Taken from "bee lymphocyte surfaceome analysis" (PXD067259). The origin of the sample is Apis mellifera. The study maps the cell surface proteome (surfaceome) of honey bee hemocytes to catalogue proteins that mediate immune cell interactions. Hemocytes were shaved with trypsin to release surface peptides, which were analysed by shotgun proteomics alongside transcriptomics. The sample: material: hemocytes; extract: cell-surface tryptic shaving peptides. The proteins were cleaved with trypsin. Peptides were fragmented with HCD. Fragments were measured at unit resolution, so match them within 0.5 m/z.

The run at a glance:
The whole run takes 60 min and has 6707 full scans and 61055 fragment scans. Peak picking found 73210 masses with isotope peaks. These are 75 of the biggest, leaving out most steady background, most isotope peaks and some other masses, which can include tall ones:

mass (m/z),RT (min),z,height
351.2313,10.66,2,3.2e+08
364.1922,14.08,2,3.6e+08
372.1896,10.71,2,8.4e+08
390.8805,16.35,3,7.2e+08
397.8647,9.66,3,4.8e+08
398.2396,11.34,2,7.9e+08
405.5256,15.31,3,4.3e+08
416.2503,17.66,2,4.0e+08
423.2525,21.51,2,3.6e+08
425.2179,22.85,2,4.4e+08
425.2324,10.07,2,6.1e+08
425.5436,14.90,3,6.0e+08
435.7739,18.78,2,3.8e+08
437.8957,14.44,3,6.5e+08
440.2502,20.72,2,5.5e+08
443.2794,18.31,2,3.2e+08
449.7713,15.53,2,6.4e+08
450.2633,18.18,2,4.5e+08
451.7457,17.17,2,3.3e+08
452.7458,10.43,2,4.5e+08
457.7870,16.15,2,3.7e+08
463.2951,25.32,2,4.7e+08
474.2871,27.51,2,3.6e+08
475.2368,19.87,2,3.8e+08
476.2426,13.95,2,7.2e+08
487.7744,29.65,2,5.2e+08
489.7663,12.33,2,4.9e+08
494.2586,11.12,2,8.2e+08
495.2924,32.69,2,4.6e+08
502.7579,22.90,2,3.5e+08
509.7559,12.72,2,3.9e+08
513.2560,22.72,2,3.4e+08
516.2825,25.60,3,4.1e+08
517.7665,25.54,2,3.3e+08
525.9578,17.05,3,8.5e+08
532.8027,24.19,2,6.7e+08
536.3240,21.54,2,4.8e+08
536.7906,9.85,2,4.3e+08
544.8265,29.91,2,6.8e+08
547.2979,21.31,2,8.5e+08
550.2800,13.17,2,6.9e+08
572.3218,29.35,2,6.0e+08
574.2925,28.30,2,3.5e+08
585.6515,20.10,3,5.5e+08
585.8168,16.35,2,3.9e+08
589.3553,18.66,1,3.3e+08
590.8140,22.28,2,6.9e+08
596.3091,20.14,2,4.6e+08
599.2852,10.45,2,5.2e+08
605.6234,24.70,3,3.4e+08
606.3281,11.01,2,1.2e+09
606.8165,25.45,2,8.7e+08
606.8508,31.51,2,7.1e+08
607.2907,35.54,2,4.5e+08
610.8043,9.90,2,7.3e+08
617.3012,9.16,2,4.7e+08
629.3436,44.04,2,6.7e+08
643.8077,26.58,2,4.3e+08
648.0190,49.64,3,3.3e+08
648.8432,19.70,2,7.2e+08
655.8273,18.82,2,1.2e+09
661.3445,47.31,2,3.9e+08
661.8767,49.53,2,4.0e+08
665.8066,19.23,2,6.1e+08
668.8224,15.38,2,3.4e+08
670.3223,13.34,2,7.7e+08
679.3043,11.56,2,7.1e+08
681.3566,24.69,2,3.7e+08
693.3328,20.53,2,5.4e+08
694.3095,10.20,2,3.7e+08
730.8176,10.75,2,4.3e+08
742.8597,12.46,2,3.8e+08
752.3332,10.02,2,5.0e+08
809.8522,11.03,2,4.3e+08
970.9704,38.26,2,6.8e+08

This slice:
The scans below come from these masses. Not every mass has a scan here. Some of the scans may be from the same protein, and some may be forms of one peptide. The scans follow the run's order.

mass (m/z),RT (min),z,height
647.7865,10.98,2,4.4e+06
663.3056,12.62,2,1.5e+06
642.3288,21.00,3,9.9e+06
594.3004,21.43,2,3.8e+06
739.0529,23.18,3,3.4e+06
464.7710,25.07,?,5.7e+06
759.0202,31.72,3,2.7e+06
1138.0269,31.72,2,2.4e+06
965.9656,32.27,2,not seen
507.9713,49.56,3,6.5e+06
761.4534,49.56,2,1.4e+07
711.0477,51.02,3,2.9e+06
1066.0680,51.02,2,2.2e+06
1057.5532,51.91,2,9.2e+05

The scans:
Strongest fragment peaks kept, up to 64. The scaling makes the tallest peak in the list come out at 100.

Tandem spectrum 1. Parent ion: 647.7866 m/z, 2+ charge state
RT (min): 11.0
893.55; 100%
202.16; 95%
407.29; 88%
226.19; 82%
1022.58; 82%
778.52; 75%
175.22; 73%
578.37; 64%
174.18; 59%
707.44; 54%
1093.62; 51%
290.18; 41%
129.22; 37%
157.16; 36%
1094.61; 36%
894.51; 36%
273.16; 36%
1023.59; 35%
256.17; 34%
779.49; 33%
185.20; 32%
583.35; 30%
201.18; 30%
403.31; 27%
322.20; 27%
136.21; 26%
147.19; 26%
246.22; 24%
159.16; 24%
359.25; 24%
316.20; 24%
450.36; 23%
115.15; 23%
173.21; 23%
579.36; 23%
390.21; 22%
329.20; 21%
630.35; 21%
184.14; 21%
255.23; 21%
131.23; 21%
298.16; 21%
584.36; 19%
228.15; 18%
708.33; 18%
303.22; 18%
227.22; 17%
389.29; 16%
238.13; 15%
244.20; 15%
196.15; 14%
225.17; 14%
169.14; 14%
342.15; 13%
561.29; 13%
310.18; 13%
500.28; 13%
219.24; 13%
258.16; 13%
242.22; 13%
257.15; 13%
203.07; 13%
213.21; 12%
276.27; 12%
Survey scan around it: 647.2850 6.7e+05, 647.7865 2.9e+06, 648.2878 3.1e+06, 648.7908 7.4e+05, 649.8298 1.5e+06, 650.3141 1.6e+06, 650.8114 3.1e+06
Assigned peaks: [(157.16, "y1-18"), (174.18, "a2"), (175.22, "y1"), (184.14, "b2-18"), (185.20, "b2-17"), (202.16, "b2"), (255.23, "b3-18"), (256.17, "b3-17"), (273.16, "b3"), (322.20, "y2"), (450.36, "y3"), (500.28, "b5-17"), (578.37, "y4"), (579.36, "y4+i"), (707.44, "y5"), (708.33, "y5+i"), (778.52, "y6"), (779.49, "y6+i"), (893.55, "y7"), (894.51, "y7+i"), (1022.58, "y8"), (1023.59, "y8+i"), (1093.62, "y9"), (1094.61, "y9+i")]
Putative peptide: NSAEDAEQQFR (very strong, 99%)

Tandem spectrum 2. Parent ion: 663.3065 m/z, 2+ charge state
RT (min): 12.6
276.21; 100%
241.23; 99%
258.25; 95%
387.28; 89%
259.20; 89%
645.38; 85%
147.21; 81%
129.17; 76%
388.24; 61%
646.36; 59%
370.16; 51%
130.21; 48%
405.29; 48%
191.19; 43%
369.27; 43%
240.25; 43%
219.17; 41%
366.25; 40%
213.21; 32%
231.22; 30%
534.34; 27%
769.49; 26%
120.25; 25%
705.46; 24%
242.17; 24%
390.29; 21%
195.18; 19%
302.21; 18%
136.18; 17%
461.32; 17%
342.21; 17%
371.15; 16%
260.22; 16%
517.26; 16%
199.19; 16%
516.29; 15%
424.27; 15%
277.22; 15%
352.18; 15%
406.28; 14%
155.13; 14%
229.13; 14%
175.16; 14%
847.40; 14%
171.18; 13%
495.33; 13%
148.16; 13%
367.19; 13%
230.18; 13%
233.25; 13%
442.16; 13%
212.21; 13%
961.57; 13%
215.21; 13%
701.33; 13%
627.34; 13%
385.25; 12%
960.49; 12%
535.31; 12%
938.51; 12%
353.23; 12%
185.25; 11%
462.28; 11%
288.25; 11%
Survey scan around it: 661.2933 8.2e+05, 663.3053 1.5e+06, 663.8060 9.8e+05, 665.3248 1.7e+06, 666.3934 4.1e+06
Assigned peaks: [(129.17, "y1-18"), (147.21, "y1"), (191.19, "a2"), (219.17, "b2"), (276.21, "y2"), (366.25, "b3"), (367.19, "b3+i"), (390.29, "y3"), (424.27, "y7^2"), (461.32, "y4 or b4-18"), (847.40, "y7 or b7-18"), (960.49, "y8")]
Putative peptide: M(ox)AFIEQEANEK (very strong, 99%)

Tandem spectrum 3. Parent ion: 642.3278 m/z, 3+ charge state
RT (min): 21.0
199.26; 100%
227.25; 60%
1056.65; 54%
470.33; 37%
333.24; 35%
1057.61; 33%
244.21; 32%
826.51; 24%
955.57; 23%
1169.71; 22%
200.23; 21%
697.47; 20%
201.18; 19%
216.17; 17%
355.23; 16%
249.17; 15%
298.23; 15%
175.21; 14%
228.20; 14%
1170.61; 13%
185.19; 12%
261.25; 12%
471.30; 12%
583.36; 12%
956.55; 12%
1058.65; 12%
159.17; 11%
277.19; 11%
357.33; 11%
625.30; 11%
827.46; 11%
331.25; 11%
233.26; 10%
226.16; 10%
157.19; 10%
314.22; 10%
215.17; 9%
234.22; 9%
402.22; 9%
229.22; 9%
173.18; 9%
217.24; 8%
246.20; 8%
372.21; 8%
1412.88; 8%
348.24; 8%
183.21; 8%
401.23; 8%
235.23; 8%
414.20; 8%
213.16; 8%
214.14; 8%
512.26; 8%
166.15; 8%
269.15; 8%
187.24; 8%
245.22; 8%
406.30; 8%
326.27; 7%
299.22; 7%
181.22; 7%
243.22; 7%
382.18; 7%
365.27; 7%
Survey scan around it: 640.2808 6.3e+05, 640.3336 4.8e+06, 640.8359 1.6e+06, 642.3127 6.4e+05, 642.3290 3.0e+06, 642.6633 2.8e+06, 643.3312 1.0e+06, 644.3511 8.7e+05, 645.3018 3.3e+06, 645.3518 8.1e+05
Assigned peaks: [(157.19, "y1-18"), (175.21, "y1"), (199.26, "a2"), (227.25, "b2"), (246.20, "y2"), (298.23, "b3"), (333.24, "y3"), (357.33, "a4"), (470.33, "y4"), (471.30, "y4+i"), (583.36, "y5"), (697.47, "y6"), (826.51, "y7"), (827.46, "y7+i"), (955.57, "y8"), (956.55, "y8+i"), (1056.65, "y9"), (1057.61, "y9+i"), (1169.71, "y10"), (1170.61, "y10+i"), (1412.88, "y12")]
Putative peptide: LLASQDQLTEENIHSAR (very strong, 99%)

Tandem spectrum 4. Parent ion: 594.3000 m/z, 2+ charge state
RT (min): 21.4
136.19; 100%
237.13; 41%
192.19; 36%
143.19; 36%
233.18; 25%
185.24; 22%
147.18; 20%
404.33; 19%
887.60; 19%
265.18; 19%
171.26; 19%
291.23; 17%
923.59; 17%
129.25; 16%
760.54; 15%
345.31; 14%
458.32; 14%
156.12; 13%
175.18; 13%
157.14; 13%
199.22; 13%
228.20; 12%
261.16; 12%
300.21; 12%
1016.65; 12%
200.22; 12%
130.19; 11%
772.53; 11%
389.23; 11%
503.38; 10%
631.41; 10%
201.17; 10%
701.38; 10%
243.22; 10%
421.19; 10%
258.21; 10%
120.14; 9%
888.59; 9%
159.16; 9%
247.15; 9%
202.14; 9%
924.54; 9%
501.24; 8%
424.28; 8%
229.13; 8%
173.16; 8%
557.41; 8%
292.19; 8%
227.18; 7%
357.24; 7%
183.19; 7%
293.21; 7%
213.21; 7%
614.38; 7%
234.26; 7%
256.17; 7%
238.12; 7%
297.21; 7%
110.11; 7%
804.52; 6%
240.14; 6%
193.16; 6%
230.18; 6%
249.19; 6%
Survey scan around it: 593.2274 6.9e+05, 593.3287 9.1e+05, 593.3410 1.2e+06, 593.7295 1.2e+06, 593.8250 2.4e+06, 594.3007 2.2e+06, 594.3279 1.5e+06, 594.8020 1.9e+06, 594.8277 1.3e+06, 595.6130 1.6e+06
Assigned peaks: [(129.25, "y1-18"), (147.18, "y1"), (237.13, "a2"), (247.15, "b2-18"), (265.18, "b2"), (291.23, "y3"), (404.33, "y4"), (503.38, "y5"), (557.41, "b4"), (614.38, "y6-17"), (631.41, "y6"), (760.54, "y7"), (923.59, "y8"), (924.54, "y8+i")]
Putative peptide: YTYEQVLGSK (very strong, 99%)

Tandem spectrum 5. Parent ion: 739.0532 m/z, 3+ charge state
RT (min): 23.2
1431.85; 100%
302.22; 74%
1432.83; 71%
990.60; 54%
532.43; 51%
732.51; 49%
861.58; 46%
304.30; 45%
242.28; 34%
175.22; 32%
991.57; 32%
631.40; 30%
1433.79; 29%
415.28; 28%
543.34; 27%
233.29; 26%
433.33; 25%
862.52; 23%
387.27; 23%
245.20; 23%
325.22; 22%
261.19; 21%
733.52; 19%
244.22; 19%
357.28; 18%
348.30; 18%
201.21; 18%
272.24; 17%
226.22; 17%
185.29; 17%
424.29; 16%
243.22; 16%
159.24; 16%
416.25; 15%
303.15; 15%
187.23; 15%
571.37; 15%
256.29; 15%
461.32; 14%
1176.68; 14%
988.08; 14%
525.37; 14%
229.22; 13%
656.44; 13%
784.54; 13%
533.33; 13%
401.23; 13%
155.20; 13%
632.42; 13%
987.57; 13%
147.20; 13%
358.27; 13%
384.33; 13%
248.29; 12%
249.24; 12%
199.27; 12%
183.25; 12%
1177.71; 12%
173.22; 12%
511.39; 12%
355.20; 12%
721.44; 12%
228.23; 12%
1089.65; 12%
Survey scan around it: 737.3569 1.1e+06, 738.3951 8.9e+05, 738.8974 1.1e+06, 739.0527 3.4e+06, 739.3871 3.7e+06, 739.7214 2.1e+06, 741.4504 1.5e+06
Assigned peaks: [(175.22, "y1"), (242.28, "b2"), (272.24, "b5^2"), (304.30, "y2"), (357.28, "b3"), (415.28, "y3-18"), (433.33, "y3"), (511.39, "b10-18^2"), (525.37, "b5-18"), (532.43, "y4"), (533.33, "y4+i"), (543.34, "b5"), (631.40, "y5"), (632.42, "y5+i"), (656.44, "b6"), (732.51, "y6"), (733.52, "y6+i"), (784.54, "b7"), (861.58, "y7"), (862.52, "y7+i"), (987.57, "y18^2"), (990.60, "y8"), (991.57, "y8+i"), (1089.65, "y9"), (1176.68, "y10"), (1177.71, "y10+i"), (1431.85, "y13"), (1432.83, "y13+i")]
Putative peptide: IKDEGLKPGTSVEETVVEER (very strong, 99%)

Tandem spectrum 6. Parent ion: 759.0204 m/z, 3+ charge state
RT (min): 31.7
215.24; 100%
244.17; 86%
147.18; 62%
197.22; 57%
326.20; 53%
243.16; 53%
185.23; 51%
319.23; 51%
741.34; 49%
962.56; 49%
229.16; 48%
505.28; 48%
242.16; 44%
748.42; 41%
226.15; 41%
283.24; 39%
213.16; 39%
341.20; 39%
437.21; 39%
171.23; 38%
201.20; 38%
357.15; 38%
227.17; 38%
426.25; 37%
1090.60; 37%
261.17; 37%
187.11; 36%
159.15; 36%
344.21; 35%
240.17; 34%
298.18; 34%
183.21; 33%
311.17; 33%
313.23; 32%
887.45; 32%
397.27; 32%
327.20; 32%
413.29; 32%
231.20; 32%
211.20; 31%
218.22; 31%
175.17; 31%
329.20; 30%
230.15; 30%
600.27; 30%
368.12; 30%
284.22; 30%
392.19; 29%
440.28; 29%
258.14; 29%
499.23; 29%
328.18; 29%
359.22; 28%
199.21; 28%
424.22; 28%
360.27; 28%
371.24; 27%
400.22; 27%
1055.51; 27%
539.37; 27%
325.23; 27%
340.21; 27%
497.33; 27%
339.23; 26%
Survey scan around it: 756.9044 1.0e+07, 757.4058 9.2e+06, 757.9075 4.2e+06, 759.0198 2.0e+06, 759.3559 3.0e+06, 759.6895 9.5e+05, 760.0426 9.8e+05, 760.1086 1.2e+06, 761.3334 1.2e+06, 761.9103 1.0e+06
Assigned peaks: [(147.18, "y1"), (159.15, "Imm-W"), (215.24, "a2"), (218.22, "y2"), (243.16, "b2"), (319.23, "y3"), (326.20, "b3-18"), (344.21, "b3"), (424.22, "y7^2"), (505.28, "y4"), (748.42, "y6"), (962.56, "y8"), (1055.51, "b9-17"), (1090.60, "y9")]
Putative peptide: ELTENNNQELQDVNEWTAK (very strong, 99%)

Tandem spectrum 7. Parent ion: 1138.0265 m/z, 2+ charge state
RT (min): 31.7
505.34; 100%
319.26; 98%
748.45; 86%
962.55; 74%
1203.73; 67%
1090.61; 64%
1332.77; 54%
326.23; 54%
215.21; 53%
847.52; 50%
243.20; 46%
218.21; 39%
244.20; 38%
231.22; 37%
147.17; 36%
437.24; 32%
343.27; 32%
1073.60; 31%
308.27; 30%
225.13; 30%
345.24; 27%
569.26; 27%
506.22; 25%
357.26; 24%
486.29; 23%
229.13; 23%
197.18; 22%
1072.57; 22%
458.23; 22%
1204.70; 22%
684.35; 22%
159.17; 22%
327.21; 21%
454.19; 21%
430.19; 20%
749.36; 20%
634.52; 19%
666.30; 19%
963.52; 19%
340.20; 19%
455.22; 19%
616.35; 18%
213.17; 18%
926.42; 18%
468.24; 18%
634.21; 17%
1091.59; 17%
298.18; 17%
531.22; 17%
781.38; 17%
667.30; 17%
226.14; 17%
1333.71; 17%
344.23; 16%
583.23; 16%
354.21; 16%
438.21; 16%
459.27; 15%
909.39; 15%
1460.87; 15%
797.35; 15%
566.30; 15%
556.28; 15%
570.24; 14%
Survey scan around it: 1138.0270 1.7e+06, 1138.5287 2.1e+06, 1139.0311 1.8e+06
The same neutral mass as scan 6, at another charge and at about the same time. Recurring here: that scan's b3, y1, y2, y3, y4, y6, y8 and y9.
Assigned peaks: [(147.17, "y1"), (159.17, "Imm-W"), (215.21, "a2"), (218.21, "y2"), (225.13, "b2-18"), (243.20, "b2"), (319.26, "y3"), (326.23, "b3-18"), (344.23, "b3"), (505.34, "y4"), (506.22, "y4+i"), (569.26, "b5-18"), (616.35, "y5-18"), (634.52, "y5"), (684.35, "b6-17"), (748.45, "y6"), (749.36, "y6+i"), (797.35, "b7-18"), (847.52, "y7"), (926.42, "b8-17"), (962.55, "y8"), (963.52, "y8+i"), (1072.57, "b9"), (1073.60, "y18^2"), (1090.61, "y9"), (1091.59, "y9+i"), (1203.73, "y10"), (1204.70, "y10+i"), (1332.77, "y11"), (1333.71, "y11+i"), (1460.87, "y12")]
Putative peptide: ELTENNNQELQDVNEWTAK (very strong, 99%)

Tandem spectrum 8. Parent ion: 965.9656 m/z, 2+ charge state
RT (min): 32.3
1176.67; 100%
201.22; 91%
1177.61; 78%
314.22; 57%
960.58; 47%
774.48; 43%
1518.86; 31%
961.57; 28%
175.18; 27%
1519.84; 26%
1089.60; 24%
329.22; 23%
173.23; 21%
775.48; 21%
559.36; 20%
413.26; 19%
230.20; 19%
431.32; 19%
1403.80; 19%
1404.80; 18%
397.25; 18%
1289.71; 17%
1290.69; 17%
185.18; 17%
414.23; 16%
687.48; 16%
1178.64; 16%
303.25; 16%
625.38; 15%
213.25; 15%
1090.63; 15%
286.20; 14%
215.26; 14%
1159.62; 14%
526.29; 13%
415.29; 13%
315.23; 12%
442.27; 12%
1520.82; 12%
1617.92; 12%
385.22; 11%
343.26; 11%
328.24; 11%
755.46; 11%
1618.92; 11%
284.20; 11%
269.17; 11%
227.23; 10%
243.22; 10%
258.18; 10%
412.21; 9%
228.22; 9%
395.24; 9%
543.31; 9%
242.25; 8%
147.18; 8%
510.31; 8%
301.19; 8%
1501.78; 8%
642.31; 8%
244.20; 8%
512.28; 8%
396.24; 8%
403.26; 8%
Assigned peaks: [(173.23, "a2"), (175.18, "y1"), (201.22, "b2"), (286.20, "a3 or y2-17"), (303.25, "y2"), (314.22, "b3"), (395.24, "b4-18"), (413.26, "b4 or y3-18"), (431.32, "y3"), (510.31, "b5-18"), (559.36, "y4"), (625.38, "b6-17"), (642.31, "b6"), (687.48, "y5"), (755.46, "b7"), (774.48, "y6"), (775.48, "y6+i"), (960.58, "y7"), (961.57, "y7+i"), (1089.60, "y8"), (1090.63, "y8+i"), (1159.62, "y9-17"), (1176.67, "y9"), (1177.61, "y9+i"), (1289.71, "y10"), (1290.69, "y10+i"), (1403.80, "y11"), (1404.80, "y11+i"), (1501.78, "y12-17"), (1518.86, "y12"), (1519.84, "y12+i"), (1617.92, "y13"), (1618.92, "y13+i")]
Putative peptide: AEIVDNISEWSQQQQR (very strong, 99%)

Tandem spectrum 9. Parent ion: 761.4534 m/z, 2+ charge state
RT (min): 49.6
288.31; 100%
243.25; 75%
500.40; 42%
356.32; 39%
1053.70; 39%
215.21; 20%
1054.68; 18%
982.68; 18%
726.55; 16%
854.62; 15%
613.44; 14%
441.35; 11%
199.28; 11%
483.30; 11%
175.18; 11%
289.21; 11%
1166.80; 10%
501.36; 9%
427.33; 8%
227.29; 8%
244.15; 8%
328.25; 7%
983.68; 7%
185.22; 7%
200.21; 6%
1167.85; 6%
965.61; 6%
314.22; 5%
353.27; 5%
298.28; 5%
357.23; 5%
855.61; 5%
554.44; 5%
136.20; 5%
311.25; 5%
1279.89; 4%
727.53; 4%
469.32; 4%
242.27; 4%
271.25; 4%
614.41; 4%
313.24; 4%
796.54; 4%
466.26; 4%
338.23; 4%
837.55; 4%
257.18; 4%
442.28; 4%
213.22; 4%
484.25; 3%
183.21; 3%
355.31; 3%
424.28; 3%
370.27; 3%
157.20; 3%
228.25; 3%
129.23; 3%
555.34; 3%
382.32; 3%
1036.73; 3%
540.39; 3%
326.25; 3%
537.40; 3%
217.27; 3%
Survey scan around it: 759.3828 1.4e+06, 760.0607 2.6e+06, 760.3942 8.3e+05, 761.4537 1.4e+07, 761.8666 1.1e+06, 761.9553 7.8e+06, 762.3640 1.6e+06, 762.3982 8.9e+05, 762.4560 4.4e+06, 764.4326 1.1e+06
Assigned peaks: [(157.20, "y1-18"), (175.18, "y1"), (215.21, "a2"), (243.25, "b2"), (271.25, "y2-17"), (288.31, "y2"), (328.25, "a3"), (338.23, "b3-18"), (356.32, "b3"), (357.23, "b3+i"), (441.35, "a4"), (469.32, "b4"), (500.40, "y4"), (501.36, "y4+i"), (540.39, "b5"), (613.44, "y5"), (614.41, "y5+i"), (726.55, "y6"), (727.53, "y6+i"), (796.54, "b7"), (837.55, "y7-17"), (854.62, "y7"), (855.61, "y7+i"), (965.61, "y8-17"), (982.68, "y8"), (983.68, "y8+i"), (1036.73, "y9-17"), (1053.70, "y9"), (1054.68, "y9+i"), (1166.80, "y10"), (1167.85, "y10+i"), (1279.89, "y11")]
Putative peptide: LELIAQQLIPDIR (very strong, 99%)

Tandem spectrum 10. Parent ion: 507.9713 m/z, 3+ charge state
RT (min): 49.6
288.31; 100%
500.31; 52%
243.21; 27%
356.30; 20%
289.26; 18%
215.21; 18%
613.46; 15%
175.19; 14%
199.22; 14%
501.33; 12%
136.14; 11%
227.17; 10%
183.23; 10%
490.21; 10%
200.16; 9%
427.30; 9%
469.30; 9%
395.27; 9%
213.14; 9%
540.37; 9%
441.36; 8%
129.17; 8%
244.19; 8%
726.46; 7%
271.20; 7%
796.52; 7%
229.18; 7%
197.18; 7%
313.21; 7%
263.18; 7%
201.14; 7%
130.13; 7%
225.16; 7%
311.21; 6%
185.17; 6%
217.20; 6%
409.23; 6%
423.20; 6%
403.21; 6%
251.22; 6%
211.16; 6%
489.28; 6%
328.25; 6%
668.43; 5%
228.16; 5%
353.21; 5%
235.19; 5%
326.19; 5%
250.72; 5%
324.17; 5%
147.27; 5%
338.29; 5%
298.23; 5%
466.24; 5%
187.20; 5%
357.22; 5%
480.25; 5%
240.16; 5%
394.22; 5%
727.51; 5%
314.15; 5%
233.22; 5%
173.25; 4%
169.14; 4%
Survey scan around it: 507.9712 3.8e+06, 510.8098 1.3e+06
Same neutral mass as scan 9, in a different charge state and at about the same time. The peaks in common include that scan's b4, b5, b7, y1, y2, y4, y5 and y6.
Assigned peaks: [(175.19, "y1"), (215.21, "a2"), (225.16, "b2-18"), (243.21, "b2"), (288.31, "y2"), (328.25, "a3"), (338.29, "b3-18"), (356.30, "b3"), (357.22, "b3+i"), (403.21, "y3"), (441.36, "a4"), (469.30, "b4"), (500.31, "y4"), (501.33, "y4+i"), (540.37, "b5"), (613.46, "y5"), (668.43, "b6"), (726.46, "y6"), (796.52, "b7")]
Putative peptide: LELIAQQLIPDIR (very strong, 99%)

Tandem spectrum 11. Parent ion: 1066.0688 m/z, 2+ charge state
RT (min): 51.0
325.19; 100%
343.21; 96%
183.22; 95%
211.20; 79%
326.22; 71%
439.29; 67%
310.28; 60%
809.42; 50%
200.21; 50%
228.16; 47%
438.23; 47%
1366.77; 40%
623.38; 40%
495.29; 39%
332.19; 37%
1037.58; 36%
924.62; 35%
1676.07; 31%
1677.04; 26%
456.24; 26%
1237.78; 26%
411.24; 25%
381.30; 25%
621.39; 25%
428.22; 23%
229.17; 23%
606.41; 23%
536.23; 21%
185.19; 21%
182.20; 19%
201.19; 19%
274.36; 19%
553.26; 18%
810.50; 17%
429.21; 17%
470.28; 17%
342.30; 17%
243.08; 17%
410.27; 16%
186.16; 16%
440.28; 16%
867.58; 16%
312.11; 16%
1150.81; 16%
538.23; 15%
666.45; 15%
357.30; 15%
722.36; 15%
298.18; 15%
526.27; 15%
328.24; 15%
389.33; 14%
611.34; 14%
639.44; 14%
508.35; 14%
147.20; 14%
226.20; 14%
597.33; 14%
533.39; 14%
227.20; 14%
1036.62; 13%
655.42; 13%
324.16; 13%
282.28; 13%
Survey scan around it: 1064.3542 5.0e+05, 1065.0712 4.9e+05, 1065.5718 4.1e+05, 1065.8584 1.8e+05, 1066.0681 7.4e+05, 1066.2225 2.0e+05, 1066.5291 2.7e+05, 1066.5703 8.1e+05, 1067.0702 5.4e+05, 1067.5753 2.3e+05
Assigned peaks: [(147.20, "y1"), (200.21, "a2"), (211.20, "b2-17"), (228.16, "b2"), (310.28, "y2"), (325.19, "b3-18"), (343.21, "b3"), (381.30, "y3"), (428.22, "a4"), (438.23, "b4-18"), (439.29, "b4-17"), (440.28, "b4-17+i"), (456.24, "b4"), (495.29, "y4"), (536.23, "b5-17"), (553.26, "b5"), (606.41, "y5-17"), (623.38, "y5"), (666.45, "b6"), (722.36, "y6"), (809.42, "y7"), (810.50, "y7+i"), (924.62, "y8"), (1037.58, "y9"), (1150.81, "y10"), (1237.78, "y11"), (1366.77, "y12"), (1676.07, "y15"), (1677.04, "y15+i")]
Putative peptide: QVDLPLVESLLDSVQNAYK (very strong, 99%)

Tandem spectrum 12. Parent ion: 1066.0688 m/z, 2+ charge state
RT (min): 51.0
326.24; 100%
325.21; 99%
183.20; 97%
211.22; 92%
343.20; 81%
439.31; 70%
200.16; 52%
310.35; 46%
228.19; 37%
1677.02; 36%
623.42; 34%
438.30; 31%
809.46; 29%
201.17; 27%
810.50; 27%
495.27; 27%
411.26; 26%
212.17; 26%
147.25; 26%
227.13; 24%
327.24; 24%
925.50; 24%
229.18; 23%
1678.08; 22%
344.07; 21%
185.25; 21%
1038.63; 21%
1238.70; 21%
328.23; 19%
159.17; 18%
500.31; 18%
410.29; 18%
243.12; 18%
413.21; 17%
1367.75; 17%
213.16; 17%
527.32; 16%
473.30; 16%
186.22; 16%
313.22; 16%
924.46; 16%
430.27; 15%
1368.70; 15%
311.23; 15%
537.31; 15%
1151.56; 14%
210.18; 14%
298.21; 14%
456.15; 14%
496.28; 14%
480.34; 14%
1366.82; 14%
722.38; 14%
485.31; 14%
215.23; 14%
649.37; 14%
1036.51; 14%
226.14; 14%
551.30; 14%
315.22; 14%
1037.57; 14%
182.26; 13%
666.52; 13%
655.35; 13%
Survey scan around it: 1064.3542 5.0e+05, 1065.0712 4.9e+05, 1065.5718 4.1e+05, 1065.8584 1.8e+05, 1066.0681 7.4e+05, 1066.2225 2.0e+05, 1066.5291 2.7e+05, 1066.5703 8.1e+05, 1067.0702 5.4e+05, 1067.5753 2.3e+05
The same precursor as scan 11 and at about the same time. The peaks in common include that scan's y2, y4, y5, y6, y7, y8, y9 and y12.
Assigned peaks: [(147.25, "y1"), (200.16, "a2"), (210.18, "b2-18"), (211.22, "b2-17"), (228.19, "b2"), (310.35, "y2"), (315.22, "a3"), (325.21, "b3-18"), (326.24, "b3-17"), (343.20, "b3"), (438.30, "b4-18"), (439.31, "b4-17"), (495.27, "y4"), (623.42, "y5"), (649.37, "b6-17"), (666.52, "b6"), (722.38, "y6"), (809.46, "y7"), (924.46, "y8"), (1037.57, "y9"), (1366.82, "y12")]
Putative peptide: QVDLPLVESLLDSVQNAYK (very strong, 99%)

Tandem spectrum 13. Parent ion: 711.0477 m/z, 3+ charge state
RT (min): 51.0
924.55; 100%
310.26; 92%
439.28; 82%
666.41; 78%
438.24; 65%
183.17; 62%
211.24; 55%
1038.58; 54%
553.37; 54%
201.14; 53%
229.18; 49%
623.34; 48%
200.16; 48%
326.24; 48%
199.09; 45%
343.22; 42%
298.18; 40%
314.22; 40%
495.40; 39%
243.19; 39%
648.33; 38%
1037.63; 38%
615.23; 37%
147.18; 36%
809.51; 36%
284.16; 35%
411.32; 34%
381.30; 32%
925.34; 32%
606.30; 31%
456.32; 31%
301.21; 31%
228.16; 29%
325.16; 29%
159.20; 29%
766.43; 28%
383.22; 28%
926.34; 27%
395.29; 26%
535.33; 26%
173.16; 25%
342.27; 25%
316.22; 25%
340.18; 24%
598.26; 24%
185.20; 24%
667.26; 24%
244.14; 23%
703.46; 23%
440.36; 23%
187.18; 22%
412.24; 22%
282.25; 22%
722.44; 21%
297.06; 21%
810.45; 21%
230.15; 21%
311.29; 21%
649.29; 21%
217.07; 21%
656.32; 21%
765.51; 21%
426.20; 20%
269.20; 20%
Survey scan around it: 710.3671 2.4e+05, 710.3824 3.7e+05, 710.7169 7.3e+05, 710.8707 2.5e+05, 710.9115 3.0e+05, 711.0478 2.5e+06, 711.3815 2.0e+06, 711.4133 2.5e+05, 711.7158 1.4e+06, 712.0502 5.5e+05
Same neutral mass as scan 11, at another charge and at about the same time. Recurring here: scan 11's y2, y3, y4, y5, y6, y7, y8 and y9.
Assigned peaks: [(147.18, "y1"), (200.16, "a2"), (228.16, "b2"), (310.26, "y2"), (325.16, "b3-18"), (326.24, "b3-17"), (343.22, "b3"), (381.30, "y3"), (456.32, "b4"), (495.40, "y4"), (535.33, "b5-18"), (553.37, "b5"), (623.34, "y5"), (666.41, "b6"), (667.26, "b6+i"), (722.44, "y6"), (765.51, "b7"), (809.51, "y7"), (810.45, "y7+i"), (924.55, "y8"), (1037.63, "y9")]
Putative peptide: QVDLPLVESLLDSVQNAYK (very strong, 99%)

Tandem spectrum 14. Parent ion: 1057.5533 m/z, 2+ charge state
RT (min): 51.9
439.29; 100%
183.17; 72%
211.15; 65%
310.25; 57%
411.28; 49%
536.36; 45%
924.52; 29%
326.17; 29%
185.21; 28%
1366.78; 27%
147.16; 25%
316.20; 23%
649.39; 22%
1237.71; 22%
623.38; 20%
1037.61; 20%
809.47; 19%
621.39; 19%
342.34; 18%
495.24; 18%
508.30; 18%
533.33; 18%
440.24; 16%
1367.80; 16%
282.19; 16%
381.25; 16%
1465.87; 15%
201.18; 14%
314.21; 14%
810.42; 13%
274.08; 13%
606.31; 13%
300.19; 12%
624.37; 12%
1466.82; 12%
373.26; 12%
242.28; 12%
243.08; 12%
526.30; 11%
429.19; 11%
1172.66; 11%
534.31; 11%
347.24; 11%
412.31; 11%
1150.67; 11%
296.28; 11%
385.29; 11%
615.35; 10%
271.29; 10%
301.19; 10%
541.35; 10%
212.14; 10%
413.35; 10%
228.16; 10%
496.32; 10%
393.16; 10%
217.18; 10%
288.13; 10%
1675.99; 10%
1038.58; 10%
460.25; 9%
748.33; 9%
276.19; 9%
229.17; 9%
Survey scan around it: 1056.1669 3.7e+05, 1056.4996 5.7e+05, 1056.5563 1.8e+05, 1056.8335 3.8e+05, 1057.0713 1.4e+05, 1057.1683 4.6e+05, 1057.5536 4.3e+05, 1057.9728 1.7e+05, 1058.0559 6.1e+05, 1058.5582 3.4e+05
Relative to scan 13, the neutral mass is about 17.03 Da lighter. Recurring here: that scan's y1, y2, y3, y4, y5, y7, y8 and y9. Moved by the same mass: that scan's b2 to 211.15, b3 to 326.17, b4 to 439.29, b5 to 536.36, b6 to 649.39.
Assigned peaks: [(147.16, "y1"), (183.17, "a2"), (211.15, "b2"), (310.25, "y2"), (326.17, "b3"), (381.25, "y3"), (411.28, "a4"), (439.29, "b4"), (440.24, "b4+i"), (495.24, "y4"), (508.30, "a5"), (536.36, "b5"), (606.31, "y5-17"), (621.39, "a6"), (623.38, "y5"), (649.39, "b6"), (809.47, "y7"), (924.52, "y8"), (1037.61, "y9"), (1038.58, "y9+i"), (1150.67, "y10"), (1172.66, "b11-18"), (1237.71, "y11"), (1366.78, "y12"), (1367.80, "y12+i"), (1465.87, "y13"), (1466.82, "y13+i"), (1675.99, "y15")]
Putative peptide: (pyro)-QVDLPLVESLLDSVQNAYK (very strong, 99%)

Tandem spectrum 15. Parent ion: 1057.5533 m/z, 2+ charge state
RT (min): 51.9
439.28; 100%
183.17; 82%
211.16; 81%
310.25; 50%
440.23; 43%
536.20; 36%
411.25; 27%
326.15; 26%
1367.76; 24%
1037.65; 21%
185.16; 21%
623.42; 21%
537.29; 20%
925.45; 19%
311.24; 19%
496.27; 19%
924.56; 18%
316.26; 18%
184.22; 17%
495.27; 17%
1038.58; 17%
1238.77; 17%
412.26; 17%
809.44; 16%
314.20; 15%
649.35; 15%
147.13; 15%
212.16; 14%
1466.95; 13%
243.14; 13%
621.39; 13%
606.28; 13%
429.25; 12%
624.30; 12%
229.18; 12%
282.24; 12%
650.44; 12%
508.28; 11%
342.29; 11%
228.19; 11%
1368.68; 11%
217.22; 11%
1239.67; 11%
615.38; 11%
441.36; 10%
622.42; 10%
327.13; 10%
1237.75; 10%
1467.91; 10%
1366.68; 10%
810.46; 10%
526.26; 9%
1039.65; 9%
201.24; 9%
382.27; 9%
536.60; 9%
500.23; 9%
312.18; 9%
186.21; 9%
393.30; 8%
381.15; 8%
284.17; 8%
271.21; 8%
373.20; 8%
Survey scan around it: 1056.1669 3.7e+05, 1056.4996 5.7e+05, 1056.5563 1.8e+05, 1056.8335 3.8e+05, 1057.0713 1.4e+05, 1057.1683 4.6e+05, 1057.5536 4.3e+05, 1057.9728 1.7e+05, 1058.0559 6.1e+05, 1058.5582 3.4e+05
The same precursor as scan 14 and at about the same time. Shared peaks include scan 14's y3, y4, y5, y7, y8, y9, y11 and y12.
Assigned peaks: [(147.13, "y1"), (183.17, "a2"), (211.16, "b2"), (310.25, "y2"), (326.15, "b3"), (381.15, "y3"), (411.25, "a4"), (439.28, "b4"), (495.27, "y4"), (508.28, "a5"), (536.20, "b5"), (621.39, "a6"), (623.42, "y5"), (649.35, "b6"), (809.44, "y7"), (810.46, "y7+i"), (924.56, "y8"), (1037.65, "y9"), (1038.58, "y9+i"), (1237.75, "y11"), (1366.68, "y12")]
Putative peptide: (pyro)-QVDLPLVESLLDSVQNAYK (very strong, 99%)

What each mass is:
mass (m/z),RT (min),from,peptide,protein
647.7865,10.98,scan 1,NSAEDAEQQFR,DnaJ homolog subfamily C member 1 (A0A7M7TFZ9)
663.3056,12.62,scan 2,M(ox)AFIEQEANEK,V-type proton ATPase subunit E (A0A7M7R8S2)
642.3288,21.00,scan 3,LLASQDQLTEENIHSAR,Farnesyl pyrophosphate synthase (A0A7M7MSP5)
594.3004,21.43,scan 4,YTYEQVLGSK,DnaJ homolog subfamily C member 1 (A0A7M7TFZ9)
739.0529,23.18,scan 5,IKDEGLKPGTSVEETVVEER,DnaJ homolog subfamily C member 1 (A0A7M7TFZ9)
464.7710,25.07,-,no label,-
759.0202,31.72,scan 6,ELTENNNQELQDVNEWTAK,Farnesyl pyrophosphate synthase (A0A7M7MSP5)
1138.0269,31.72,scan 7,ELTENNNQELQDVNEWTAK,Farnesyl pyrophosphate synthase (A0A7M7MSP5)
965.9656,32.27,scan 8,AEIVDNISEWSQQQQR,DnaJ homolog subfamily C member 1 (A0A7M7TFZ9)
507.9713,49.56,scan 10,LELIAQQLIPDIR,V-type proton ATPase subunit E (A0A7M7R8S2)
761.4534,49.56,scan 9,LELIAQQLIPDIR,V-type proton ATPase subunit E (A0A7M7R8S2)
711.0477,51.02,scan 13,QVDLPLVESLLDSVQNAYK,V-type proton ATPase subunit E (A0A7M7R8S2)
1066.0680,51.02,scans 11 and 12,QVDLPLVESLLDSVQNAYK,V-type proton ATPase subunit E (A0A7M7R8S2)
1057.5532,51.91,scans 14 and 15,(pyro)-QVDLPLVESLLDSVQNAYK,V-type proton ATPase subunit E (A0A7M7R8S2)

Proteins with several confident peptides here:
- Scans 1, 4, 5 and 8: 4 peptides of DnaJ homolog subfamily C member 1 (552151, A0A7M7TFZ9). These scans cover residues 73-83, 155-164, 338-357 and 365-380 of its 431 residues.
- Scans 2, 9, 10, 11, 12, 13, 14 and 15: 3 peptides of V-type proton ATPase subunit E (LOC552720, A0A7M7R8S2). These scans cover residues 16-26, 138-156 and 200-212 of its 226 residues.
- Scans 3, 6 and 7: 2 peptides of Farnesyl pyrophosphate synthase (551189, A0A7M7MSP5). These scans cover residues 86-104 and 127-143 of its 413 residues.